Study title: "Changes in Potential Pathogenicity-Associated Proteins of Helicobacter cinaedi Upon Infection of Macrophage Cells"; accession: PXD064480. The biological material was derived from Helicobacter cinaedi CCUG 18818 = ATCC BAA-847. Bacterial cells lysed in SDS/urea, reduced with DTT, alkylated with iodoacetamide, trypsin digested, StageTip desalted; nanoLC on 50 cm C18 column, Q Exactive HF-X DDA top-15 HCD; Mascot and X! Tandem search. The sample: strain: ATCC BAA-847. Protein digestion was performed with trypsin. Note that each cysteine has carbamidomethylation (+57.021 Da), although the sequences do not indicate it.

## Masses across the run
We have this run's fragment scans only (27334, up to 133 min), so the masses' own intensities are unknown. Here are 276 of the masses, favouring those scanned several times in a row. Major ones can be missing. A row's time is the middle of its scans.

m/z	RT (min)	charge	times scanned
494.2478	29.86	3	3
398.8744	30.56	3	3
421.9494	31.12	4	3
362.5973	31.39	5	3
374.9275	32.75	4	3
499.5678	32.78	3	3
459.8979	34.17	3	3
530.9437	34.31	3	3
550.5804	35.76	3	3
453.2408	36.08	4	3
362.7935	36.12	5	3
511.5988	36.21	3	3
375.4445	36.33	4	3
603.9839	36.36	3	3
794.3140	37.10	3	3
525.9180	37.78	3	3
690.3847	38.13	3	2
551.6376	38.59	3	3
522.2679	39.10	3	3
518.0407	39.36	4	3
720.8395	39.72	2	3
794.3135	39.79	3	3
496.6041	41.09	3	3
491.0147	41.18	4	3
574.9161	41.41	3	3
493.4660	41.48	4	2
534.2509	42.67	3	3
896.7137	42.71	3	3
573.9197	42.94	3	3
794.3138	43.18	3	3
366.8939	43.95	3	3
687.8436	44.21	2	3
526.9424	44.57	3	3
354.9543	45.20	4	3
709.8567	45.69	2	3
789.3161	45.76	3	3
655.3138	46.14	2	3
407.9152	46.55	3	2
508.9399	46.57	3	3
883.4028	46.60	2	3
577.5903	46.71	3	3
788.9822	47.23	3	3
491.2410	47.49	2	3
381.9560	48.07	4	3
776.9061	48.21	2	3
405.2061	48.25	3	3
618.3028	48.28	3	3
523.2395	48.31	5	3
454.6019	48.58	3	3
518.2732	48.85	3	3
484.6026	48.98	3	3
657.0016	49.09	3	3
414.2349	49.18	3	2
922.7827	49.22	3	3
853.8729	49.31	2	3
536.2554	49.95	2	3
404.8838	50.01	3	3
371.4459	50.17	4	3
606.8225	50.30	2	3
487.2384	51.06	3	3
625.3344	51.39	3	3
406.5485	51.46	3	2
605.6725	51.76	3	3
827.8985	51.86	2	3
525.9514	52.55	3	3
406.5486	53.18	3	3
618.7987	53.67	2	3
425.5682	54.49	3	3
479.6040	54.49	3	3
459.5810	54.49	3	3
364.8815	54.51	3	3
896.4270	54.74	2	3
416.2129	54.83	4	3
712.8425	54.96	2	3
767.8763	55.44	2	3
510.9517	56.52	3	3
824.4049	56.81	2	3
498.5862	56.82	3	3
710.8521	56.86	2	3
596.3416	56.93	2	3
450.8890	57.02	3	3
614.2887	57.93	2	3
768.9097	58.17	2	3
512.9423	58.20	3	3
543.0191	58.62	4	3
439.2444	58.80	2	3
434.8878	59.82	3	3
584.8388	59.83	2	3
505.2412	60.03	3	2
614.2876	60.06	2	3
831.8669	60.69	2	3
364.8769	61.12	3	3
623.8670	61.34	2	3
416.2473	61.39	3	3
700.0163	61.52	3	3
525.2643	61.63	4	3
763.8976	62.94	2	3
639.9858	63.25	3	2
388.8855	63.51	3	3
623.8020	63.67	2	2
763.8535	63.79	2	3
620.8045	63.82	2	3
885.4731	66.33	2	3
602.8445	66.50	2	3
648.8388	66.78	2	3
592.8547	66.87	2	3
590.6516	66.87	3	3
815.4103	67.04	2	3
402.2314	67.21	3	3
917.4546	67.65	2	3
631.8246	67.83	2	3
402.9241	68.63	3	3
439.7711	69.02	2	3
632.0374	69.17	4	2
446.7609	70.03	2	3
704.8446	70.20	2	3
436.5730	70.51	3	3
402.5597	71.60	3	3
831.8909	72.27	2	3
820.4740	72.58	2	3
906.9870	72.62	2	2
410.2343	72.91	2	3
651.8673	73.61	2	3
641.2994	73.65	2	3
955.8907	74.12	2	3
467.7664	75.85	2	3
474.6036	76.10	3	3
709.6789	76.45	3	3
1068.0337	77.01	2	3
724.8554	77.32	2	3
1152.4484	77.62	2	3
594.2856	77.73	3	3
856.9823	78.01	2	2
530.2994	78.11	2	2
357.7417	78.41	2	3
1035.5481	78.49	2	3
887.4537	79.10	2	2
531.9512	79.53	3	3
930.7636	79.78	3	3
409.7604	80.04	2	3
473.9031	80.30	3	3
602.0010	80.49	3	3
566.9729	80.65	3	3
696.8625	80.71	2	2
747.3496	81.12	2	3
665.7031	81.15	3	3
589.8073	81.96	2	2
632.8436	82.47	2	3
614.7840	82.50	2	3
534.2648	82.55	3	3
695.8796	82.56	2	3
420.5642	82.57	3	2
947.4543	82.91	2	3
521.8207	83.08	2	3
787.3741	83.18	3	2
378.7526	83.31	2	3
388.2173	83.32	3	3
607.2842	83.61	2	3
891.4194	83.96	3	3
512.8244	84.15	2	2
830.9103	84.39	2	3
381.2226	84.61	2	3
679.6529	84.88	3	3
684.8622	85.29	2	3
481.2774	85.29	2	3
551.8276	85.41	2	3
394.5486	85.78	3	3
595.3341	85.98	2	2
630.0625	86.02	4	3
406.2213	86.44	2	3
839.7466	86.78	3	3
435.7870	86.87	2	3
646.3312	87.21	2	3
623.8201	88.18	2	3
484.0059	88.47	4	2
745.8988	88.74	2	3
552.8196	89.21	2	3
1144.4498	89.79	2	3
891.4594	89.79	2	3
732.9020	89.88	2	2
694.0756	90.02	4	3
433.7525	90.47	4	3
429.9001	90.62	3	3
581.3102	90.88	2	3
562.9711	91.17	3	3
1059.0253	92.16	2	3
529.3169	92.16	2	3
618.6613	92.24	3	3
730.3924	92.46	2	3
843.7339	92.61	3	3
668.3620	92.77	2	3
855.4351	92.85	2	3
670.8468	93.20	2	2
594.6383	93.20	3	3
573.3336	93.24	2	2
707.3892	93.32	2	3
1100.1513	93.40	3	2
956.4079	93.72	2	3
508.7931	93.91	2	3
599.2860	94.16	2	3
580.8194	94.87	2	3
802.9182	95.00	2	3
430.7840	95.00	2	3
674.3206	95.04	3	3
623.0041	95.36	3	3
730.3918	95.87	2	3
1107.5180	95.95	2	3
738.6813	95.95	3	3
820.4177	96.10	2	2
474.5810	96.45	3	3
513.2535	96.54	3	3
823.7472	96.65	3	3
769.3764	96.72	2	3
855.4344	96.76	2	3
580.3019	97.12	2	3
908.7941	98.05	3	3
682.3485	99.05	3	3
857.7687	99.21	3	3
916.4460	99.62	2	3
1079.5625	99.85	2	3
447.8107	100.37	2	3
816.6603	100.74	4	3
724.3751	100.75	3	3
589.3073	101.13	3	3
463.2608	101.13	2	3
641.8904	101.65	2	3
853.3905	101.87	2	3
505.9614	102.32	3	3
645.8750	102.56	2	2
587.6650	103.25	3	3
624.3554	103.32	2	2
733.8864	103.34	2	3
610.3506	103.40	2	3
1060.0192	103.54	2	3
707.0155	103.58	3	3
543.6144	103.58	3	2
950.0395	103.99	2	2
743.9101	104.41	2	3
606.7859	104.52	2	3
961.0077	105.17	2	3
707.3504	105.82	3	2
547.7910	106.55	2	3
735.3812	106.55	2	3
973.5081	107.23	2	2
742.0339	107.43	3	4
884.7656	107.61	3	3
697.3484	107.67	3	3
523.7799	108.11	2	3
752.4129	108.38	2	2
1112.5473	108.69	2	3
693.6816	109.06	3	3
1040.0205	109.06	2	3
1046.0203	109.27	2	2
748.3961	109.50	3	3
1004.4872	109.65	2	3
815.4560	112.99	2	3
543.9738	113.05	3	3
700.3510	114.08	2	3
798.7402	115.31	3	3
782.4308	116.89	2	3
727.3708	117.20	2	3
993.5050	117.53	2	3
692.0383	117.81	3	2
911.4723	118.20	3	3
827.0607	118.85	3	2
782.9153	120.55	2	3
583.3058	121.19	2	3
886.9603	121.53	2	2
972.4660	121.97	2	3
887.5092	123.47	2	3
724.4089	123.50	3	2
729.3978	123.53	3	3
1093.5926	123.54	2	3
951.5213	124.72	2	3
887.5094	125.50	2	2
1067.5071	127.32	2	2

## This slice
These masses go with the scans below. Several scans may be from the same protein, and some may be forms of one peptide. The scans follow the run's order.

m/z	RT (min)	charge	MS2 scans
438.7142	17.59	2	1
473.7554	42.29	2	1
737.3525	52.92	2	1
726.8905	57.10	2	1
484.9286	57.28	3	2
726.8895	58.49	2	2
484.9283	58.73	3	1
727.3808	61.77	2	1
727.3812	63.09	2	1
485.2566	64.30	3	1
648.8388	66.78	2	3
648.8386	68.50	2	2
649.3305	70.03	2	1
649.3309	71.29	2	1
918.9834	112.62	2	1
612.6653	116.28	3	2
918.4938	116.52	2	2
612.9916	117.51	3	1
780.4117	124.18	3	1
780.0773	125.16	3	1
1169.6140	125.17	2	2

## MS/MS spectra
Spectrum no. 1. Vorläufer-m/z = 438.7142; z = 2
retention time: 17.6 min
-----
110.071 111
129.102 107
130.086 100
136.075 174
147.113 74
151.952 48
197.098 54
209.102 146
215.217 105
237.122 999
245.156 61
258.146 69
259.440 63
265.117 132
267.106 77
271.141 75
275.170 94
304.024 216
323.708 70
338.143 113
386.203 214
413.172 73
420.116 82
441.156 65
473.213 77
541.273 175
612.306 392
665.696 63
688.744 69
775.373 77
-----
Ranked matches:
#1 TYAHEQK: 0.99
Source protein: Ferritin (ftnA, A0AAI8QI55)
Peak identities:
237.122	a2
612.306	y5
386.203	y3-H2O
541.273	y4
136.075	immonium Y
209.102	internal-AH
265.117	b2
338.143	internal-AHE
110.071	immonium H
129.102	y1-H2O
130.086	y1-NH3
275.170	y2
473.213	b4
775.373	y6
267.106	internal-HE
271.141	y4^2
147.113	y1
258.146	y2-NH3

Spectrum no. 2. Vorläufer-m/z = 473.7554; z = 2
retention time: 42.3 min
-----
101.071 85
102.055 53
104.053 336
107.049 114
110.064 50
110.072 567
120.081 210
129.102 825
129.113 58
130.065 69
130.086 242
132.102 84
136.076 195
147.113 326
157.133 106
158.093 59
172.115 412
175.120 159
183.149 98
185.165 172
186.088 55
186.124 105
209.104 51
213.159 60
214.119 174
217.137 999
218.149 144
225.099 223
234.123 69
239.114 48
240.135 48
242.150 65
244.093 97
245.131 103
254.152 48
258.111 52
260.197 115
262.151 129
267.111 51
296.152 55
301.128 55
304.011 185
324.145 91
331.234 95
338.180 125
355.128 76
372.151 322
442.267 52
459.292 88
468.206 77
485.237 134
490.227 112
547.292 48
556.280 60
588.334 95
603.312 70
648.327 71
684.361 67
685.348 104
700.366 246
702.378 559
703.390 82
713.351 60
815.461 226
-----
Ranked matches:
#1 MLNEQIAK: 0.99
Source protein: Ferritin (ftnA, A0AAI8QI55)
Peak identities:
217.137	a2
129.102	y1-H2O
702.378	y6
104.053	immonium M
147.113	y1
372.151	internal-NEQ
130.086	y1-NH3
815.461	y7
218.149	y2
485.237	internal-LNEQ
685.348	y6-NH3
245.131	b2
331.234	y3
588.334	y5
459.292	y4
101.071	immonium Q
684.361	y6-H2O
102.055	immonium E
442.267	y4-NH3

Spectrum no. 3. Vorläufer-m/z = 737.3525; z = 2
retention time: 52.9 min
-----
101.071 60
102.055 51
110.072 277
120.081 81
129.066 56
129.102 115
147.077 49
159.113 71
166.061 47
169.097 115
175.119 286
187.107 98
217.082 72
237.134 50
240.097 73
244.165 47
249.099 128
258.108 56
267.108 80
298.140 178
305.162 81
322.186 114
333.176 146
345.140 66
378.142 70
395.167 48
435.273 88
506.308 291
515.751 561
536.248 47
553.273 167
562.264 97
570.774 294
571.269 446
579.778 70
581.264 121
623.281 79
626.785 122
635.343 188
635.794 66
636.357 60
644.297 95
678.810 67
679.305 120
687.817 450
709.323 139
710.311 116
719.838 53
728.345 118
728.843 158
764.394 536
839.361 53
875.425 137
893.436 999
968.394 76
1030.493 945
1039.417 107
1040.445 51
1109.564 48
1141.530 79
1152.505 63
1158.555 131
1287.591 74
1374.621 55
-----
Ranked matches:
#1 VSEQHEEEALFR: 0.99
Source protein: Ferritin (ftnA, A0AAI8QI55)
Peak identities:
893.436	y7
1030.493	y8
515.751	y8^2
764.394	y6
687.817	y11^2
571.269	y9-NH3^2
570.774	y9-H2O^2
506.308	y4
175.119	y1
110.072	immonium H
635.343	y5
298.140	b3-H2O
553.273	a5
728.843	parent-NH3^2
875.425	y7-H2O
1158.555	y9
249.099	internal-HE-H2O
581.264	b5
679.305	y11-NH3^2
728.345	parent-H2O^2
710.311	b6
169.097	b2-H2O
322.186	y2
1039.417	b9
187.107	b2
644.297	y10^2
435.273	y3
120.081	immonium F
305.162	y2-NH3
267.108	internal-HE
1141.530	y9-NH3
968.394	b8
1287.591	y10
240.097	internal-EQ-H2O
217.082	internal-SE
159.113	a2
579.778	y9^2
678.810	y11-H2O^2
345.140	internal-SEQ
635.794	y10-NH3^2
1152.505	b10
101.071	immonium Q
258.108	internal-EQ
1374.621	y11
839.361	b7
102.055	immonium E
395.167	internal-EQH

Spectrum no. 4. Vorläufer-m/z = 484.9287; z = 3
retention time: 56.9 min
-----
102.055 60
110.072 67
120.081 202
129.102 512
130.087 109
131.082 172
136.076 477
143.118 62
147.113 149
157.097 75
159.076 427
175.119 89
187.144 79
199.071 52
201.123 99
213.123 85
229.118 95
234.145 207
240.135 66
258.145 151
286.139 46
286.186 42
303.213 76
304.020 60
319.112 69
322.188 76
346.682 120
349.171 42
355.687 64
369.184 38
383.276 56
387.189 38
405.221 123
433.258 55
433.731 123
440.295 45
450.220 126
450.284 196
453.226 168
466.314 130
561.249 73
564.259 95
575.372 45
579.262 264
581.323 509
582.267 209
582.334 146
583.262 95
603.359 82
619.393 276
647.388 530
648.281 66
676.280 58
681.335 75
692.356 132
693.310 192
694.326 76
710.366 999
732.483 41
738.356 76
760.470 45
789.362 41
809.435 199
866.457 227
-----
Ranked matches:
#1 RLITYLNETDSK: 0.99
Source protein: Ferritin (ftnA, A0AAI8QI55)
Peak identities:
647.388	b5
129.102	y1-H2O
136.076	immonium Y
619.393	a5
579.262	y5
234.145	y2
693.310	y6
147.113	y1
466.314	b4-H2O
450.220	y4
130.087	y1-NH3
561.249	y5-H2O
102.055	immonium E
676.280	y6-NH3
383.276	b3
760.470	b6
349.171	y3
789.362	y7-NH3

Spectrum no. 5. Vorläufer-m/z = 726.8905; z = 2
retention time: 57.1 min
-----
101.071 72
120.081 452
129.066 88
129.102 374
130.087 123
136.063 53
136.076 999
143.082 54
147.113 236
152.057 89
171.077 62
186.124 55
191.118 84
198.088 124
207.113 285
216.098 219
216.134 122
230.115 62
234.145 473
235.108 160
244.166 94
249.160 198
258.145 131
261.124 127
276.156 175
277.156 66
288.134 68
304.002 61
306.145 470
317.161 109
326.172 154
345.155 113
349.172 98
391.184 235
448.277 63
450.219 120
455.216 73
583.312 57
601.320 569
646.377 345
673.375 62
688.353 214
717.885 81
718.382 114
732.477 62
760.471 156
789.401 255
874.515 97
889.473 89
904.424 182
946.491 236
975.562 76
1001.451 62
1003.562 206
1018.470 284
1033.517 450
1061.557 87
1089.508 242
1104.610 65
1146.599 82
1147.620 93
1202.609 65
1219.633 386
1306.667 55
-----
Same neutral mass as scan 4, at another charge and at about the same time. The peaks in common include that scan's b6, y1, y2, y3 and y4.
Ranked matches:
#1 RLITYLNETDSK: 0.99
Source protein: Ferritin (ftnA, A0AAI8QI55)
Peak identities:
136.076	immonium Y
601.320	b10-H2O^2
234.145	y2
1219.633	b10
129.102	y1-H2O
147.113	y1
1003.562	b8
760.471	b6
130.087	y1-NH3
216.134	y2-H2O
450.219	y4
718.382	parent-NH3^2
349.172	y3
874.515	b7
717.885	parent-H2O^2
975.562	a8
1202.609	b10-NH3
1104.610	b9
732.477	a6
1306.667	b11

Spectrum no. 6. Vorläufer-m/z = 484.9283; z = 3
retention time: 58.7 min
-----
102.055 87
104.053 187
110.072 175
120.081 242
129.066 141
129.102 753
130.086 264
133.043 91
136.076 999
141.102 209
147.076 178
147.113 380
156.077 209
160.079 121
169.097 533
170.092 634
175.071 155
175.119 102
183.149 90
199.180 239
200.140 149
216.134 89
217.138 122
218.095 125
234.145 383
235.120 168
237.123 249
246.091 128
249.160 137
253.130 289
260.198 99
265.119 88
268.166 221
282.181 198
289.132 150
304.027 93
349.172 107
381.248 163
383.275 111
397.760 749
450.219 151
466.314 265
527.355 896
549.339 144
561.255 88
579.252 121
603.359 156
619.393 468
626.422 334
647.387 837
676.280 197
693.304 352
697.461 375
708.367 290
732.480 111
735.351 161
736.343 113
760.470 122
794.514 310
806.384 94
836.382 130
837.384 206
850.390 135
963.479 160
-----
Same precursor as scan 4, but 2 min later. Shared peaks include that scan's b3, b5, b6, y1, y2, y3, y4 and y6.
Ranked matches:
#1 RLITYLNETDSK: 0.99
Source protein: Ferritin (ftnA, A0AAI8QI55)
Peak identities:
136.076	immonium Y
647.387	b5
129.102	y1-H2O
619.393	a5
234.145	y2
147.113	y1
693.304	y6
466.314	b4-H2O
130.086	y1-NH3
676.280	y6-NH3
450.219	y4
760.470	b6
383.275	b3
732.480	a6
349.172	y3
806.384	y7
216.134	y2-H2O
561.255	y5-H2O
102.055	immonium E
Likely also present: SSPAVPIAVK [z=2] - b2 175.071, y5 527.355, y6 626.422, y7 697.461, y8 794.514

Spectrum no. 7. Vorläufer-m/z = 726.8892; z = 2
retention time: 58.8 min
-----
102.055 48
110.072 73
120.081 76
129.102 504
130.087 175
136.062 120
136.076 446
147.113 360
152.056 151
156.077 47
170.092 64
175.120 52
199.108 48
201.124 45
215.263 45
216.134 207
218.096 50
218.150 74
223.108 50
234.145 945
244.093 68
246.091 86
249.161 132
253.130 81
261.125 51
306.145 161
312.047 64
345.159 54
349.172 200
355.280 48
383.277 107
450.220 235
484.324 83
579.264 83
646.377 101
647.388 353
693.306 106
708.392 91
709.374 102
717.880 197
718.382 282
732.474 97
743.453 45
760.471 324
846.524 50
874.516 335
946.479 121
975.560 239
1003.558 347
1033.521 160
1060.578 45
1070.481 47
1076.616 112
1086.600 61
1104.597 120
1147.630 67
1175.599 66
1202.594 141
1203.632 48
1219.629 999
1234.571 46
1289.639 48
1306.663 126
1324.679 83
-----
The same neutral mass as scan 4, at another charge, but 2 min later. Shared peaks include that scan's b5, b6, y1, y2, y3, y4, y5 and y6.
Ranked matches:
#1 RLITYLNETDSK: 0.99
Source protein: Ferritin (ftnA, A0AAI8QI55)
Peak identities:
1219.629	b10
234.145	y2
129.102	y1-H2O
136.076	immonium Y
147.113	y1
647.388	b5
1003.558	b8
874.516	b7
760.471	b6
718.382	parent-NH3^2
975.560	a8
450.220	y4
216.134	y2-H2O
349.172	y3
717.880	parent-H2O^2
130.087	y1-NH3
1306.663	b11
1104.597	b9
1076.616	a9
383.277	b3
693.306	y6
732.474	a6
484.324	b4
579.264	y5
244.093	internal-NE
1086.600	b9-H2O
846.524	a7
1289.639	b11-NH3
102.055	immonium E
355.280	a3
743.453	b6-NH3

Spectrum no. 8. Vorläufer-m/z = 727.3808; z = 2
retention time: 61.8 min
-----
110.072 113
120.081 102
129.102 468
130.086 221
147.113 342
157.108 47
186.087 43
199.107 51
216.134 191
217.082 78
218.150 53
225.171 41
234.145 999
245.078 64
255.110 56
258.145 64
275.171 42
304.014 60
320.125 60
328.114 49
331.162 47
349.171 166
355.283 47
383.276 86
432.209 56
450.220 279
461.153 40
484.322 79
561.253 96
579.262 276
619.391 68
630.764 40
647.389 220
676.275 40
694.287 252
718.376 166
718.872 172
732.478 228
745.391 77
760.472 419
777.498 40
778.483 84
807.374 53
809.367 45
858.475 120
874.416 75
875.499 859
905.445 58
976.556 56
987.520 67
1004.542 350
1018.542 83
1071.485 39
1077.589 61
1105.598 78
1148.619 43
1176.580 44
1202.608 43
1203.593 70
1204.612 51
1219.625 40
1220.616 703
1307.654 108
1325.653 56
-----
Against scan 5, the neutral mass is about 0.98 Da heavier. Shared peaks include that scan's b6, y1, y2, y3 and y4. Moved by the same mass: that scan's b7 to 875.499, b8 to 1004.542, b9 to 1105.598, b10 to 1220.616, b11 to 1307.654.
Ranked matches:
#1 RLITYLN(deam)ETDSK: 0.99
Source protein: Ferritin (ftnA, A0AAI8QI55)
Peak identities:
234.145	y2
875.499	b7
1220.616	b10
129.102	y1-H2O
760.472	b6
1004.542	b8
147.113	y1
450.220	y4
579.262	y5
694.287	y6
732.478	a6
130.086	y1-NH3
647.389	b5
216.134	y2-H2O
718.872	parent-NH3^2
718.376	parent-H2O^2
349.171	y3
858.475	b7-NH3
1307.654	b11
561.253	y5-H2O
383.276	b3
484.322	b4
217.082	internal-TD
1105.598	b9
1203.593	b10-NH3
619.391	a5
987.520	b8-NH3
245.078	internal-N(deam)E
1077.589	a9
432.209	y4-H2O
807.374	y7
331.162	y3-H2O
355.283	a3
1202.608	b10-H2O
461.153	internal-N(deam)ETD
676.275	y6-H2O
1071.485	y9

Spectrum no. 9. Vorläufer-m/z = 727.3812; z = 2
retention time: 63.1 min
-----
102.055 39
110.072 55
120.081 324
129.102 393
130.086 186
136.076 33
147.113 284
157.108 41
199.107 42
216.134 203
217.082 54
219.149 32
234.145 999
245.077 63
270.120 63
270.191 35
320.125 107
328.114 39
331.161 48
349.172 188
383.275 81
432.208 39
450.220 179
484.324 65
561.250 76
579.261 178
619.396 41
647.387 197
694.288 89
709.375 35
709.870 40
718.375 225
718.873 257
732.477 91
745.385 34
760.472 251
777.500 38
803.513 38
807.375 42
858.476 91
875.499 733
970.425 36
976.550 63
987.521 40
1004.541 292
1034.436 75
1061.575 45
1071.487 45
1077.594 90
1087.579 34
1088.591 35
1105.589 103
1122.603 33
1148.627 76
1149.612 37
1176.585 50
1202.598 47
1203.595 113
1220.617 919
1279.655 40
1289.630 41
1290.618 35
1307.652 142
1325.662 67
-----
The same precursor as scan 8. Shared peaks include scan 8's y1, y2, y3, y4, y5, y6, y7 and y9.
Ranked matches:
#1 RLITYLN(deam)ETDSK: 0.99
Source protein: Ferritin (ftnA, A0AAI8QI55)
Peak identities:
234.145	y2
1220.617	b10
875.499	b7
129.102	y1-H2O
1004.541	b8
147.113	y1
718.873	parent-NH3^2
760.472	b6
718.375	parent-H2O^2
216.134	y2-H2O
647.387	b5
349.172	y3
130.086	y1-NH3
450.220	y4
579.261	y5
1307.652	b11
1203.595	b10-NH3
1105.589	b9
732.477	a6
858.476	b7-NH3
1077.594	a9
694.288	y6
383.275	b3
561.250	y5-H2O
484.324	b4
976.550	a8
245.077	internal-N(deam)E
217.082	internal-TD
331.161	y3-H2O
1202.598	b10-H2O
1071.487	y9
807.375	y7
619.396	a5
1289.630	b11-H2O
987.521	b8-NH3
1279.655	a11
432.208	y4-H2O
102.055	immonium E
270.191	b2
1290.618	b11-NH3
1088.591	b9-H2O M+1
1087.579	b9-H2O
136.076	immonium Y

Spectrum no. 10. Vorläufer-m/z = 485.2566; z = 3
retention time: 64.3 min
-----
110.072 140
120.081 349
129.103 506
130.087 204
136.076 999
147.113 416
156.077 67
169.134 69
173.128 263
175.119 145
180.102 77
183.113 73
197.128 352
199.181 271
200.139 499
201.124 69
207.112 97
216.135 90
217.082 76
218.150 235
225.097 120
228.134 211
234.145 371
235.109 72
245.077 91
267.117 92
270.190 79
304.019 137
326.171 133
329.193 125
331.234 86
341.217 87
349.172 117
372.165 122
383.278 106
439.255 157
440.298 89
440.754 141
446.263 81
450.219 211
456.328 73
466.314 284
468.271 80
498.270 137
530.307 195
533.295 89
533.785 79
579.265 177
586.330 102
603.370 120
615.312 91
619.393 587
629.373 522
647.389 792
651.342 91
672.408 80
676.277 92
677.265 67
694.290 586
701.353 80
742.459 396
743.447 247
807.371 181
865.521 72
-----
The same neutral mass as scan 9, in a different charge state. Shared peaks include that scan's b5, y1, y2, y3, y4, y5, y6 and y7.
Ranked matches:
#1 RLITYLN(deam)ETDSK: 0.99
Source protein: Ferritin (ftnA, A0AAI8QI55)
Peak identities:
136.076	immonium Y
647.389	b5
619.393	a5
694.290	y6
629.373	b5-H2O
129.103	y1-H2O
147.113	y1
742.459	b6-H2O
234.145	y2
466.314	b4-H2O
743.447	b6-NH3
450.219	y4
130.087	y1-NH3
807.371	y7
579.265	y5
349.172	y3
383.278	b3
676.277	y6-H2O
245.077	internal-N(deam)E
216.135	y2-H2O
270.190	b2
217.082	internal-TD
677.265	y6-NH3

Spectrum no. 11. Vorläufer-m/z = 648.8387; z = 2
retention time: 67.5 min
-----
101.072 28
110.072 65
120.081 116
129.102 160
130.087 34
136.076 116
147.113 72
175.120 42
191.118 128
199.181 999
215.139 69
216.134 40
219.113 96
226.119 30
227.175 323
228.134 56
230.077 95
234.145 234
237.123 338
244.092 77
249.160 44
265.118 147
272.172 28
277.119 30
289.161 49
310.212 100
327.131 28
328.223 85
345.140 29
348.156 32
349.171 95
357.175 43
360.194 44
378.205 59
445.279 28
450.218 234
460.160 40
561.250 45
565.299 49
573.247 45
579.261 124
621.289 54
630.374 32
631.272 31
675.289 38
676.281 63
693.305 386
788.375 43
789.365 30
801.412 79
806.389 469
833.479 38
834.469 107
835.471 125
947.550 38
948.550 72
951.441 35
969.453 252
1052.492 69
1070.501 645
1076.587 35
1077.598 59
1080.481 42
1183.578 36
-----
Compared with scan 6, this peptide measures about 156.10 Da lighter. Recurring here: that scan's y1, y2, y3, y4, y6 and y7. Shifted by that mass: that scan's b3 to 227.175 (b2 here).
Ranked matches:
#1 LITYLNETDSK: 0.99
Source protein: Ferritin (ftnA, A0AAI8QI55)
Peak identities:
199.181	a2
1070.501	y9
806.389	y7
693.305	y6
237.123	internal-TY-CO
227.175	b2
969.453	y8
450.218	y4
234.145	y2
129.102	y1-H2O
265.118	internal-TY
579.261	y5
136.076	immonium Y
310.212	b3-H2O
349.171	y3
328.223	b3
244.092	internal-NE
147.113	y1
1052.492	y9-H2O
215.139	internal-IT
676.281	y6-NH3
378.205	internal-ITY
228.134	internal-LN
561.250	y5-H2O
360.194	internal-ITY-H2O
788.375	y7-H2O
357.175	internal-LNE
216.134	y2-H2O
675.289	y6-H2O
1183.578	y10
951.441	y8-H2O
130.087	y1-NH3
789.365	y7-NH3
345.140	internal-NET
327.131	internal-NET-H2O

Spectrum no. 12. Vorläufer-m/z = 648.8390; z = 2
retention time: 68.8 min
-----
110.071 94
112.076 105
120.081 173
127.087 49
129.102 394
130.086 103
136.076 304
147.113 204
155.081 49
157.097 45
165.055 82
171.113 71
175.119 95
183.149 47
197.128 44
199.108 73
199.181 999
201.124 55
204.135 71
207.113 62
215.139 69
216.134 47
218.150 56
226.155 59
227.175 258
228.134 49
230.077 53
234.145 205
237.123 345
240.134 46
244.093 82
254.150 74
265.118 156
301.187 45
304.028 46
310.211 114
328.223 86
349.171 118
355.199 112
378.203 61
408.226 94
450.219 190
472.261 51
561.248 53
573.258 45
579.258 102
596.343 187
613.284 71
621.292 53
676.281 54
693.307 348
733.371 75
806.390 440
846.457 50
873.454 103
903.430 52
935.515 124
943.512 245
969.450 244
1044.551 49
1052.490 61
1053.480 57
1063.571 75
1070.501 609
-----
The same precursor as scan 11. Shared peaks include that scan's y2, y3, y4, y5, y6, y7, y8 and y9.
Ranked matches:
#1 LITYLNETDSK: 0.99
Source protein: Ferritin (ftnA, A0AAI8QI55)
Peak identities:
199.181	a2
1070.501	y9
806.390	y7
129.102	y1-H2O
693.307	y6
237.123	internal-TY-CO
136.076	immonium Y
227.175	b2
969.450	y8
234.145	y2
147.113	y1
450.219	y4
265.118	internal-TY
349.171	y3
310.211	b3-H2O
130.086	y1-NH3
579.258	y5
328.223	b3
244.093	internal-NE
215.139	internal-IT
1052.490	y9-H2O
378.203	internal-ITY
1053.480	y9-NH3
676.281	y6-NH3
561.248	y5-H2O
228.134	internal-LN
216.134	y2-H2O
197.128	internal-IT-H2O

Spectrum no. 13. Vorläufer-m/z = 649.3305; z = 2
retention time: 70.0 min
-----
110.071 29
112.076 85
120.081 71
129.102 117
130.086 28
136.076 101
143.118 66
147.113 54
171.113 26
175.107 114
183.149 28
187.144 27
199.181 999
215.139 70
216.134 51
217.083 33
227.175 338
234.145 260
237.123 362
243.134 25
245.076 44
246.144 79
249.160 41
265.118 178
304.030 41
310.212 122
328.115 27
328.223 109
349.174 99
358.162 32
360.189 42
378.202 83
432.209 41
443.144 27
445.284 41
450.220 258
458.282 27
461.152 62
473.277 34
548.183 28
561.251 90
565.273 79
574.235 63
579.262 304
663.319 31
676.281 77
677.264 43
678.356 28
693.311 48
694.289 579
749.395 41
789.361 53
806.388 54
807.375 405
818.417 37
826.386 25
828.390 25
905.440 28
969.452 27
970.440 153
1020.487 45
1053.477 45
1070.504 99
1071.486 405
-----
Compared with scan 12, this peptide measures about 0.98 Da heavier. Recurring here: scan 12's b2, b3, y1, y2, y3, y4 and y5. Shifted by that mass: that scan's y6 to 694.289, y7 to 807.375, y8 to 970.440, y9 to 1071.486.
Ranked matches:
#1 LITYLN(deam)ETDSK: 0.99
Source protein: Ferritin (ftnA, A0AAI8QI55)
Peak identities:
199.181	a2
694.289	y6
1071.486	y9
807.375	y7
237.123	internal-TY-CO
227.175	b2
579.262	y5
234.145	y2
450.220	y4
265.118	internal-TY
970.440	y8
310.212	b3-H2O
129.102	y1-H2O
328.223	b3
136.076	immonium Y
349.174	y3
561.251	y5-H2O
378.202	internal-ITY
676.281	y6-H2O
215.139	internal-IT
461.152	internal-N(deam)ETD
147.113	y1
789.361	y7-H2O
216.134	y2-H2O
1053.477	y9-H2O
245.076	internal-N(deam)E
677.264	y6-NH3
360.189	internal-ITY-H2O
432.209	y4-H2O
473.277	b4-H2O
217.083	internal-TD
358.162	internal-LN(deam)E
130.086	y1-NH3
187.144	internal-IT-CO

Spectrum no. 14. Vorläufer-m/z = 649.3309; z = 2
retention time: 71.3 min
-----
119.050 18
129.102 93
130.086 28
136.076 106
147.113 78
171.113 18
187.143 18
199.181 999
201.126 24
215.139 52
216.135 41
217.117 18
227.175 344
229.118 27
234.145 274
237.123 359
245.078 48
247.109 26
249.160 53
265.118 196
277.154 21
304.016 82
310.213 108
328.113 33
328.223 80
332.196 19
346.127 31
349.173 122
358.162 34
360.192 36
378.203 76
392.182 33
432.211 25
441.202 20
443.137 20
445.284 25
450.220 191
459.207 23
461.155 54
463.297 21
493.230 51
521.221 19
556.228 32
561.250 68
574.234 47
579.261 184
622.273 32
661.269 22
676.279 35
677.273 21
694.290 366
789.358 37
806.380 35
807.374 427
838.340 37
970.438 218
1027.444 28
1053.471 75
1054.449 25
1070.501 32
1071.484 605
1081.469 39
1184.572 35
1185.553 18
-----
Same precursor as scan 13. The peaks in common include scan 13's y2, y3, y4, y5, y6, y7, y8 and y9.
Ranked matches:
#1 LITYLN(deam)ETDSK: 0.99
Source protein: Ferritin (ftnA, A0AAI8QI55)
Peak identities:
199.181	a2
1071.484	y9
807.374	y7
694.290	y6
237.123	internal-TY-CO
227.175	b2
234.145	y2
970.438	y8
265.118	internal-TY
450.220	y4
579.261	y5
349.173	y3
310.213	b3-H2O
136.076	immonium Y
129.102	y1-H2O
328.223	b3
147.113	y1
378.203	internal-ITY
1053.471	y9-H2O
561.250	y5-H2O
461.155	internal-N(deam)ETD
249.160	internal-YL-CO
215.139	internal-IT
493.230	internal-TYLN(deam)
245.078	internal-N(deam)E
216.135	y2-H2O
789.358	y7-H2O
360.192	internal-ITY-H2O
676.279	y6-H2O
1184.572	y10
358.162	internal-LN(deam)E
328.113	internal-N(deam)ET-H2O
392.182	internal-YLN(deam)
346.127	internal-N(deam)ET
130.086	y1-NH3
229.118	internal-LN(deam)
247.109	internal-TY-H2O
432.211	y4-H2O
1054.449	y9-NH3
201.126	internal-LN(deam)-CO
459.207	internal-LN(deam)ET
277.154	internal-YL
217.117	y2-NH3
187.143	internal-IT-CO

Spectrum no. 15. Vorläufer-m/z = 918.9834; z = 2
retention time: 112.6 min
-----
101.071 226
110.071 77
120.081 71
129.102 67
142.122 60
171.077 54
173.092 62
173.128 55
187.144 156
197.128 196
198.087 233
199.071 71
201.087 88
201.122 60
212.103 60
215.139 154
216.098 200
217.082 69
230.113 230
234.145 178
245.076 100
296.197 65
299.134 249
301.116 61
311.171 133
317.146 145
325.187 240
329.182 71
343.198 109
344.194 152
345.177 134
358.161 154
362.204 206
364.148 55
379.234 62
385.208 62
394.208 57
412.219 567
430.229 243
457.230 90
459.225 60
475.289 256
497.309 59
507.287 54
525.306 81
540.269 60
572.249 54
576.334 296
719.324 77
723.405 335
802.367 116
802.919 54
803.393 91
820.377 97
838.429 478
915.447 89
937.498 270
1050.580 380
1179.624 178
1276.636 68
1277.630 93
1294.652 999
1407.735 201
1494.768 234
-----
Ranked matches:
#1 ITQSIN(deam)ELVDFTLQSK: 0.99
Source protein: Ferritin (ftnA, A0AAI8QI55)
Peak identities:
1294.652	y11
412.219	b4-H2O
838.429	y7
1050.580	y9
723.405	y6
576.334	y5
937.498	y8
475.289	y4
299.134	internal-TQS-H2O
430.229	b4
325.187	b3-H2O
1494.768	y13
198.087	internal-QS-H2O
230.113	internal-TQ
101.071	immonium Q
362.204	y3
1407.735	y12
216.098	internal-QS
197.128	b2-H2O
1179.624	y10
234.145	y2
187.144	a2
358.161	internal-IN(deam)E
215.139	b2
344.194	y3-H2O
317.146	internal-TQS
345.177	y3-NH3
311.171	internal-QSI-H2O
343.198	b3
245.076	internal-N(deam)E
1277.630	y11-NH3
457.230	internal-N(deam)ELV
525.306	b5-H2O
329.182	internal-QSI
120.081	immonium F
217.082	internal-N(deam)E-CO
1276.636	y11-H2O
129.102	y1-H2O
212.103	internal-TQ-H2O
201.122	internal-SI
364.148	internal-DFT
173.128	internal-SI-CO
802.919	y14-H2O^2

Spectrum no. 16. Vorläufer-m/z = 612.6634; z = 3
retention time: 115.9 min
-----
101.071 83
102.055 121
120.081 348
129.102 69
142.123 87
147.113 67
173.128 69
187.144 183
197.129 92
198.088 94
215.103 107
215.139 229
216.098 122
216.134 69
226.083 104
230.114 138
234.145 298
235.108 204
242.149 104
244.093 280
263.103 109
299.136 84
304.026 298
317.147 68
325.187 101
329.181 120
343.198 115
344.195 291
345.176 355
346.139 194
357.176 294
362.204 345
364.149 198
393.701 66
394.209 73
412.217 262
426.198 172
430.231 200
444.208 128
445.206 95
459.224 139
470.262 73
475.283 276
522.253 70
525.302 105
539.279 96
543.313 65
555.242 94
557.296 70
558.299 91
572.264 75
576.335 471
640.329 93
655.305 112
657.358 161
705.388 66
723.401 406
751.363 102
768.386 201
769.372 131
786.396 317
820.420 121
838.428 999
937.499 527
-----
Compared with scan 15, the neutral mass is about 0.98 Da lighter. The peaks in common include that scan's b4, y2, y3, y4, y5, y6, y7 and y8.
Ranked matches:
#1 ITQSINELVDFTLQSK: 0.99
Source protein: Ferritin (ftnA, A0AAI8QI55)
Peak identities:
838.428	y7
937.499	y8
576.335	y5
723.401	y6
345.176	y3-NH3
120.081	immonium F
362.204	y3
786.396	b7
234.145	y2
357.176	internal-INE
344.195	y3-H2O
244.093	internal-NE
475.283	y4
412.217	b4-H2O
215.139	b2
235.108	internal-DF-CO
768.386	b7-H2O
430.231	b4
364.149	internal-DFT
346.139	internal-DFT-H2O
187.144	a2
657.358	b6
230.114	internal-TQ
769.372	b7-NH3
444.208	internal-SINE
216.098	internal-QS
820.420	y7-H2O
102.055	immonium E
329.181	internal-QSI
343.198	b3
263.103	internal-DF
215.103	internal-VD
525.302	b5-H2O
226.083	internal-NE-H2O
242.149	internal-LQ
325.187	b3-H2O
198.088	internal-QS-H2O
640.329	b6-NH3
197.129	b2-H2O
299.136	internal-TQS-H2O
101.071	immonium Q
470.262	internal-INEL
216.134	y2-H2O
129.102	y1-H2O
317.147	internal-TQS
147.113	y1
705.388	y6-H2O
543.313	b5

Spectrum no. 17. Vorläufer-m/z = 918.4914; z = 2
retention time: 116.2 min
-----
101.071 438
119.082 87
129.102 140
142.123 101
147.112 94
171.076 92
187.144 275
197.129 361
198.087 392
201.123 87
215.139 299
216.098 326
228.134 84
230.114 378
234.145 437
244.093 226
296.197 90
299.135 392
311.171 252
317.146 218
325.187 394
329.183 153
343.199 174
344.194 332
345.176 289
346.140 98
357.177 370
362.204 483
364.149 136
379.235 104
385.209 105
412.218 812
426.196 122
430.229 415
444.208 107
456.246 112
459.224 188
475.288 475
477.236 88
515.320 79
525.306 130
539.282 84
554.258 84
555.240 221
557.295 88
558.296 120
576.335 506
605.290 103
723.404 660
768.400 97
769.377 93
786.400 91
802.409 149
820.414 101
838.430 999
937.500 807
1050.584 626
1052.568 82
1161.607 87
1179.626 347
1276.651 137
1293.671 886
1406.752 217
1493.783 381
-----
Same neutral mass as scan 16, in a different charge state and at about the same time. Recurring here: that scan's y1, y2, y3, y4, y5, y6, y7 and y8.
Ranked matches:
#1 ITQSINELVDFTLQSK: 0.99
Source protein: Ferritin (ftnA, A0AAI8QI55)
Peak identities:
838.430	y7
1293.671	y11
412.218	b4-H2O
937.500	y8
723.404	y6
1050.584	y9
576.335	y5
362.204	y3
475.288	y4
101.071	immonium Q
234.145	y2
430.229	b4
325.187	b3-H2O
198.087	internal-QS-H2O
299.135	internal-TQS-H2O
1493.783	y13
230.114	internal-TQ
357.177	internal-INE
197.129	b2-H2O
1179.626	y10
344.194	y3-H2O
216.098	internal-QS
215.139	b2
345.176	y3-NH3
187.144	a2
311.171	internal-QSI-H2O
244.093	internal-NE
317.146	internal-TQS
1406.752	y12
343.199	b3
329.183	internal-QSI
129.102	y1-H2O
1276.651	y11-NH3
364.149	internal-DFT
525.306	b5-H2O
456.246	internal-NELV
444.208	internal-SINE
820.414	y7-H2O
346.140	internal-DFT-H2O
147.112	y1
769.377	b7-NH3
786.400	b7
477.236	internal-DFTL
201.123	internal-SI
1161.607	y10-H2O
228.134	internal-IN

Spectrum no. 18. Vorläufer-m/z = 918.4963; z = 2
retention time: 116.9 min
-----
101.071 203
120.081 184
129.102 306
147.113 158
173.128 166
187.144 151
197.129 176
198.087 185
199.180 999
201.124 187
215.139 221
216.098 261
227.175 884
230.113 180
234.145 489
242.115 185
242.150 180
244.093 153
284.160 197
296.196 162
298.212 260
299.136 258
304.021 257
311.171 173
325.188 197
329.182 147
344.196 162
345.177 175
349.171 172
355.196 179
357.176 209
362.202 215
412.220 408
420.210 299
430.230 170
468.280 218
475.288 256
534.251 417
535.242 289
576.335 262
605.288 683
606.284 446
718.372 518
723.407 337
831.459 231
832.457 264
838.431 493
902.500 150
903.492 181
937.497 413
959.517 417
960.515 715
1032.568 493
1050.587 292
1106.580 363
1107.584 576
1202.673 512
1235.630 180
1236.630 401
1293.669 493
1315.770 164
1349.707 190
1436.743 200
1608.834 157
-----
Same neutral mass as scan 16, at another charge. Shared peaks include that scan's y1, y2, y3, y4, y5, y6, y7 and y8.
Ranked matches:
#1 ITQSINELVDFTLQSK: 0.99
Source protein: Ferritin (ftnA, A0AAI8QI55)
Peak identities:
1293.669	y11
838.431	y7
1032.568	y9-H2O
234.145	y2
937.497	y8
412.220	b4-H2O
723.407	y6
129.102	y1-H2O
1050.587	y9
576.335	y5
475.288	y4
215.139	b2
362.202	y3
357.176	internal-INE
101.071	immonium Q
325.188	b3-H2O
120.081	immonium F
197.129	b2-H2O
345.177	y3-NH3
311.171	internal-QSI-H2O
430.230	b4
344.196	y3-H2O
147.113	y1
187.144	a2
329.182	internal-QSI

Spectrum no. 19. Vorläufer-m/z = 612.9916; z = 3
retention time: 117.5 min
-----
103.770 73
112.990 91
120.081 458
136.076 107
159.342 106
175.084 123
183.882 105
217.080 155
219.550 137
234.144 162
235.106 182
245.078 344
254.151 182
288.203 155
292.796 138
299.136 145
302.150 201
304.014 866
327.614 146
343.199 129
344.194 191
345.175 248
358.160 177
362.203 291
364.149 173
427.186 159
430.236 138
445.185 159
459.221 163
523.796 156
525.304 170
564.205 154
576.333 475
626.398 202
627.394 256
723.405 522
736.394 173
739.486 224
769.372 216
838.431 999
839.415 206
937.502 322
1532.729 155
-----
The same neutral mass as scan 15, at another charge, but 5 min later. Shared peaks include scan 15's b3, b4, y2, y3, y5, y6, y7 and y8.
Ranked matches:
#1 ITQSIN(deam)ELVDFTLQSK: 0.90
Source protein: Ferritin (ftnA, A0AAI8QI55)
Peak identities:
838.431	y7
723.405	y6
576.333	y5
120.081	immonium F
245.078	internal-N(deam)E
937.502	y8
362.203	y3
345.175	y3-NH3
769.372	b7-H2O
344.194	y3-H2O
358.160	internal-IN(deam)E
364.149	internal-DFT
525.304	b5-H2O
234.144	y2
217.080	internal-N(deam)E-CO
430.236	b4
343.199	b3

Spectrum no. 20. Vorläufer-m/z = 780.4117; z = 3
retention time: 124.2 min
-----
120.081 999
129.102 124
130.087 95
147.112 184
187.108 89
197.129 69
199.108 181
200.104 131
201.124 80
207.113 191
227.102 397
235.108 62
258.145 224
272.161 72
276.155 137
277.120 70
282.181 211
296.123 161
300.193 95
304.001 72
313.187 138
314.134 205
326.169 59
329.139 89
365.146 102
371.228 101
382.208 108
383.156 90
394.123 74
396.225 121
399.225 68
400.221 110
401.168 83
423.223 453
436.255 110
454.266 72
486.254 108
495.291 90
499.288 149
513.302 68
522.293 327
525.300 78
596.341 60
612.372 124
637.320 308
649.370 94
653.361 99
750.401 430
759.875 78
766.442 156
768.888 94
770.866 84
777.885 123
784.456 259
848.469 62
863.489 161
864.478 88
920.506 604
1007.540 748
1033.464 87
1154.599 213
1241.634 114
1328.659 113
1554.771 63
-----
Ranked matches:
#1 VSIAQITAPESSFSGLLDVFEK via the M+1 peak: 0.99
Source protein: Ferritin (ftnA, A0AAI8QI55)
Peak identities:
120.081	immonium F
1007.540	y9
920.506	y8
423.223	y3
750.401	y6
227.102	internal-PE
522.293	y4
637.320	y5
784.456	b8
258.145	y2-H2O
1154.599	y10
282.181	b3-H2O
314.134	internal-PES
207.113	internal-SF-CO
147.112	y1
199.108	internal-PE-CO
863.489	y7
296.123	internal-PES-H2O
766.442	b8-H2O
499.288	b5
313.187	internal-IAQ
276.155	y2
200.104	internal-AQ
612.372	b6
129.102	y1-H2O
777.885	y14^2
1241.634	y11
1328.659	y12
400.221	internal-SIAQ
371.228	b4
130.087	y1-NH3
300.193	b3
768.888	y14-H2O^2
187.108	b2
864.478	b9-NH3
401.168	internal-PESS
201.124	internal-SI
272.161	internal-SIA
277.120	internal-FE
399.225	internal-GLLD
1554.771	y14
235.108	internal-SF

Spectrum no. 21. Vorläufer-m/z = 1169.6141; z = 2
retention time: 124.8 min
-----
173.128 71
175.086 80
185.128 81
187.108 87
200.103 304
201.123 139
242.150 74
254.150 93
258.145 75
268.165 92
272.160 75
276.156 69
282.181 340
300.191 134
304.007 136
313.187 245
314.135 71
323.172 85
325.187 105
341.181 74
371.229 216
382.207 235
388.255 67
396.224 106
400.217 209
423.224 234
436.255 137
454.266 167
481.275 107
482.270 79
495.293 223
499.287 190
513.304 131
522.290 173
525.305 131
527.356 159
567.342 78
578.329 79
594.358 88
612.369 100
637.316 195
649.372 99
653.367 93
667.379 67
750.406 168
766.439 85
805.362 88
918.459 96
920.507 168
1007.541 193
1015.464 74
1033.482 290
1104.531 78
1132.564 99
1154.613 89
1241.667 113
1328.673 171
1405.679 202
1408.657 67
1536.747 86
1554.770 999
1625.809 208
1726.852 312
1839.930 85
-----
Ranked matches:
#1 VSIAQITAPESSFSGLLDVFEK: 0.99
Source protein: Ferritin (ftnA, A0AAI8QI55)
Peak identities:
1554.770	y14
282.181	b3-H2O
1726.852	y16
200.103	internal-AQ
313.187	internal-IAQ
423.224	y3
371.229	b4
400.217	internal-SIAQ
1625.809	y15
637.316	y5
1007.541	y9
499.287	b5
522.290	y4
1328.673	y12
750.406	y6
920.507	y8
201.123	internal-SI
300.191	b3
481.275	b5-H2O
612.369	b6
254.150	internal-SIA-H2O
1154.613	y10
594.358	b6-H2O
187.108	b2
1536.747	y14-H2O
766.439	b8-H2O
1839.930	y17
185.128	internal-IA
272.160	internal-SIA
258.145	y2-H2O
242.150	internal-QI
173.128	internal-SI-CO
314.135	internal-PES
276.156	y2

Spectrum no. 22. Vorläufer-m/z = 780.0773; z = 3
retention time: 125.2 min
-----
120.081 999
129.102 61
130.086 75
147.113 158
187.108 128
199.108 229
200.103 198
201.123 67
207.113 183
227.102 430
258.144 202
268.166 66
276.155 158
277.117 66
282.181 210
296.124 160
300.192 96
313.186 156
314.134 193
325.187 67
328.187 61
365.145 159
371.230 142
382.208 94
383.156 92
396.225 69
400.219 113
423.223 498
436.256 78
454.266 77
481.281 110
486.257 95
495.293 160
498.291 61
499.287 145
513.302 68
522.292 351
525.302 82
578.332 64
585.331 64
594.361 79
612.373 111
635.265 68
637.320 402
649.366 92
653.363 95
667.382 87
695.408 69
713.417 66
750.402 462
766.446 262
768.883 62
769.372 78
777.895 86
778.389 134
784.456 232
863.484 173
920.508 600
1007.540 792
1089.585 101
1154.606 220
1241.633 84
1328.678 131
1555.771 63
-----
Same neutral mass as scan 21, in a different charge state and at about the same time. Shared peaks include scan 21's y3, y4, y5, y6, y8, y9, y10 and y12.
Ranked matches:
#1 VSIAQITAPESSFSGLLDVFEK: 0.99
Source protein: Ferritin (ftnA, A0AAI8QI55)
Peak identities:
120.081	immonium F
1007.540	y9
920.508	y8
423.223	y3
750.402	y6
227.102	internal-PE
637.320	y5
522.292	y4
766.446	b8-H2O
784.456	b8
199.108	internal-PE-CO
1154.606	y10
282.181	b3-H2O
258.144	y2-H2O
200.103	internal-AQ
314.134	internal-PES
863.484	y7
296.124	internal-PES-H2O
276.155	y2
147.113	y1
313.186	internal-IAQ
499.287	b5
371.230	b4
1328.678	y12
187.108	b2
400.219	internal-SIAQ
612.373	b6
481.281	b5-H2O
300.192	b3
777.895	y14^2
1241.633	y11
594.361	b6-H2O
769.372	y14-NH3^2
130.086	y1-NH3
695.408	b7-H2O
635.265	internal-PESSFS
201.123	internal-SI
713.417	b7
277.117	internal-FE
768.883	y14-H2O^2
328.187	internal-LDV
129.102	y1-H2O

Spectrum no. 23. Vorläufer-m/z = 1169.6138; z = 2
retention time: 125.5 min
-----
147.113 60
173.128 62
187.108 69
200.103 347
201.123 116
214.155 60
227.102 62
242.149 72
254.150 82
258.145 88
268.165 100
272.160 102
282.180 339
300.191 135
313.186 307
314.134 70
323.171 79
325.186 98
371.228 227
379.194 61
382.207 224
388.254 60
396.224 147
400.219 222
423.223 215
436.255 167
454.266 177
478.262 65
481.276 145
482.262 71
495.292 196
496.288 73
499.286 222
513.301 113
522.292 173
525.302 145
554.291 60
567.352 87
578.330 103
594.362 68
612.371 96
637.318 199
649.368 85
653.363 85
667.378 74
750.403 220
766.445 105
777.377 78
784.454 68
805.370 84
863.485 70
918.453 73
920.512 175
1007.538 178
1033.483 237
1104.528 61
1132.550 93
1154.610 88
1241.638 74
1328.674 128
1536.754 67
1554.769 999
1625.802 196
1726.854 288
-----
Same precursor as scan 21. Shared peaks include scan 21's y6, y8, y9, y10, y12, y14, y15 and y16.
Ranked matches:
#1 VSIAQITAPESSFSGLLDVFEK: 0.99
Source protein: Ferritin (ftnA, A0AAI8QI55)
Peak identities:
1554.769	y14
200.103	internal-AQ
282.180	b3-H2O
313.186	internal-IAQ
1726.854	y16
371.228	b4
400.219	internal-SIAQ
499.286	b5
750.403	y6
423.223	y3
637.318	y5
1625.802	y15
1007.538	y9
920.512	y8
522.292	y4
481.276	b5-H2O
300.191	b3
1328.674	y12
201.123	internal-SI
766.445	b8-H2O
272.160	internal-SIA
612.371	b6
258.145	y2-H2O
1154.610	y10
254.150	internal-SIA-H2O
1241.638	y11
242.149	internal-QI
482.262	b5-NH3
314.134	internal-PES
863.485	y7
187.108	b2
784.454	b8
594.362	b6-H2O
1536.754	y14-H2O
227.102	internal-PE
173.128	internal-SI-CO
214.155	internal-QI-CO
147.113	y1

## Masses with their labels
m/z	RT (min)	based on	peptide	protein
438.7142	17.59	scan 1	TYAHEQK	ftnA
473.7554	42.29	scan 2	MLNEQIAK	ftnA
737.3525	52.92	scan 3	VSEQHEEEALFR	ftnA
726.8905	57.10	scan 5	RLITYLNETDSK	ftnA
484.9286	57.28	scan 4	RLITYLNETDSK	ftnA
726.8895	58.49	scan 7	RLITYLNETDSK	ftnA
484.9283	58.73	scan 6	RLITYLNETDSK	ftnA
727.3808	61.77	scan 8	RLITYLN(deam)ETDSK	ftnA
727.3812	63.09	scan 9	RLITYLN(deam)ETDSK	ftnA
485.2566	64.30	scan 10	RLITYLN(deam)ETDSK	ftnA
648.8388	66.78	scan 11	LITYLNETDSK	ftnA
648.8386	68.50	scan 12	LITYLNETDSK	ftnA
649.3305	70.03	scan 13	LITYLN(deam)ETDSK	ftnA
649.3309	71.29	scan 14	LITYLN(deam)ETDSK	ftnA
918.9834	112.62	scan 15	ITQSIN(deam)ELVDFTLQSK	ftnA
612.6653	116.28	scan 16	ITQSINELVDFTLQSK	ftnA
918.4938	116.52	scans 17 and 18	ITQSINELVDFTLQSK	ftnA
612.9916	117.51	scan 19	ITQSIN(deam)ELVDFTLQSK	ftnA
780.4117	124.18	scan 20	VSIAQITAPESSFSGLLDVFEK via the M+1 peak	ftnA
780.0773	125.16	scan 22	VSIAQITAPESSFSGLLDVFEK	ftnA
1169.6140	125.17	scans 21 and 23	VSIAQITAPESSFSGLLDVFEK	ftnA

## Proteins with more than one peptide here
- Scans 1, 2, 3, 4, 5, 6, 7, 8, 9, 10, 11, 12, 13, 14, 15, 16, 17, 18, 19, 20, 21, 22 and 23: 7 peptides of Ferritin (ftnA, A0AAI8QI55). These scans cover residues 9-16, 56-112 and 124-135 of its 163 residues.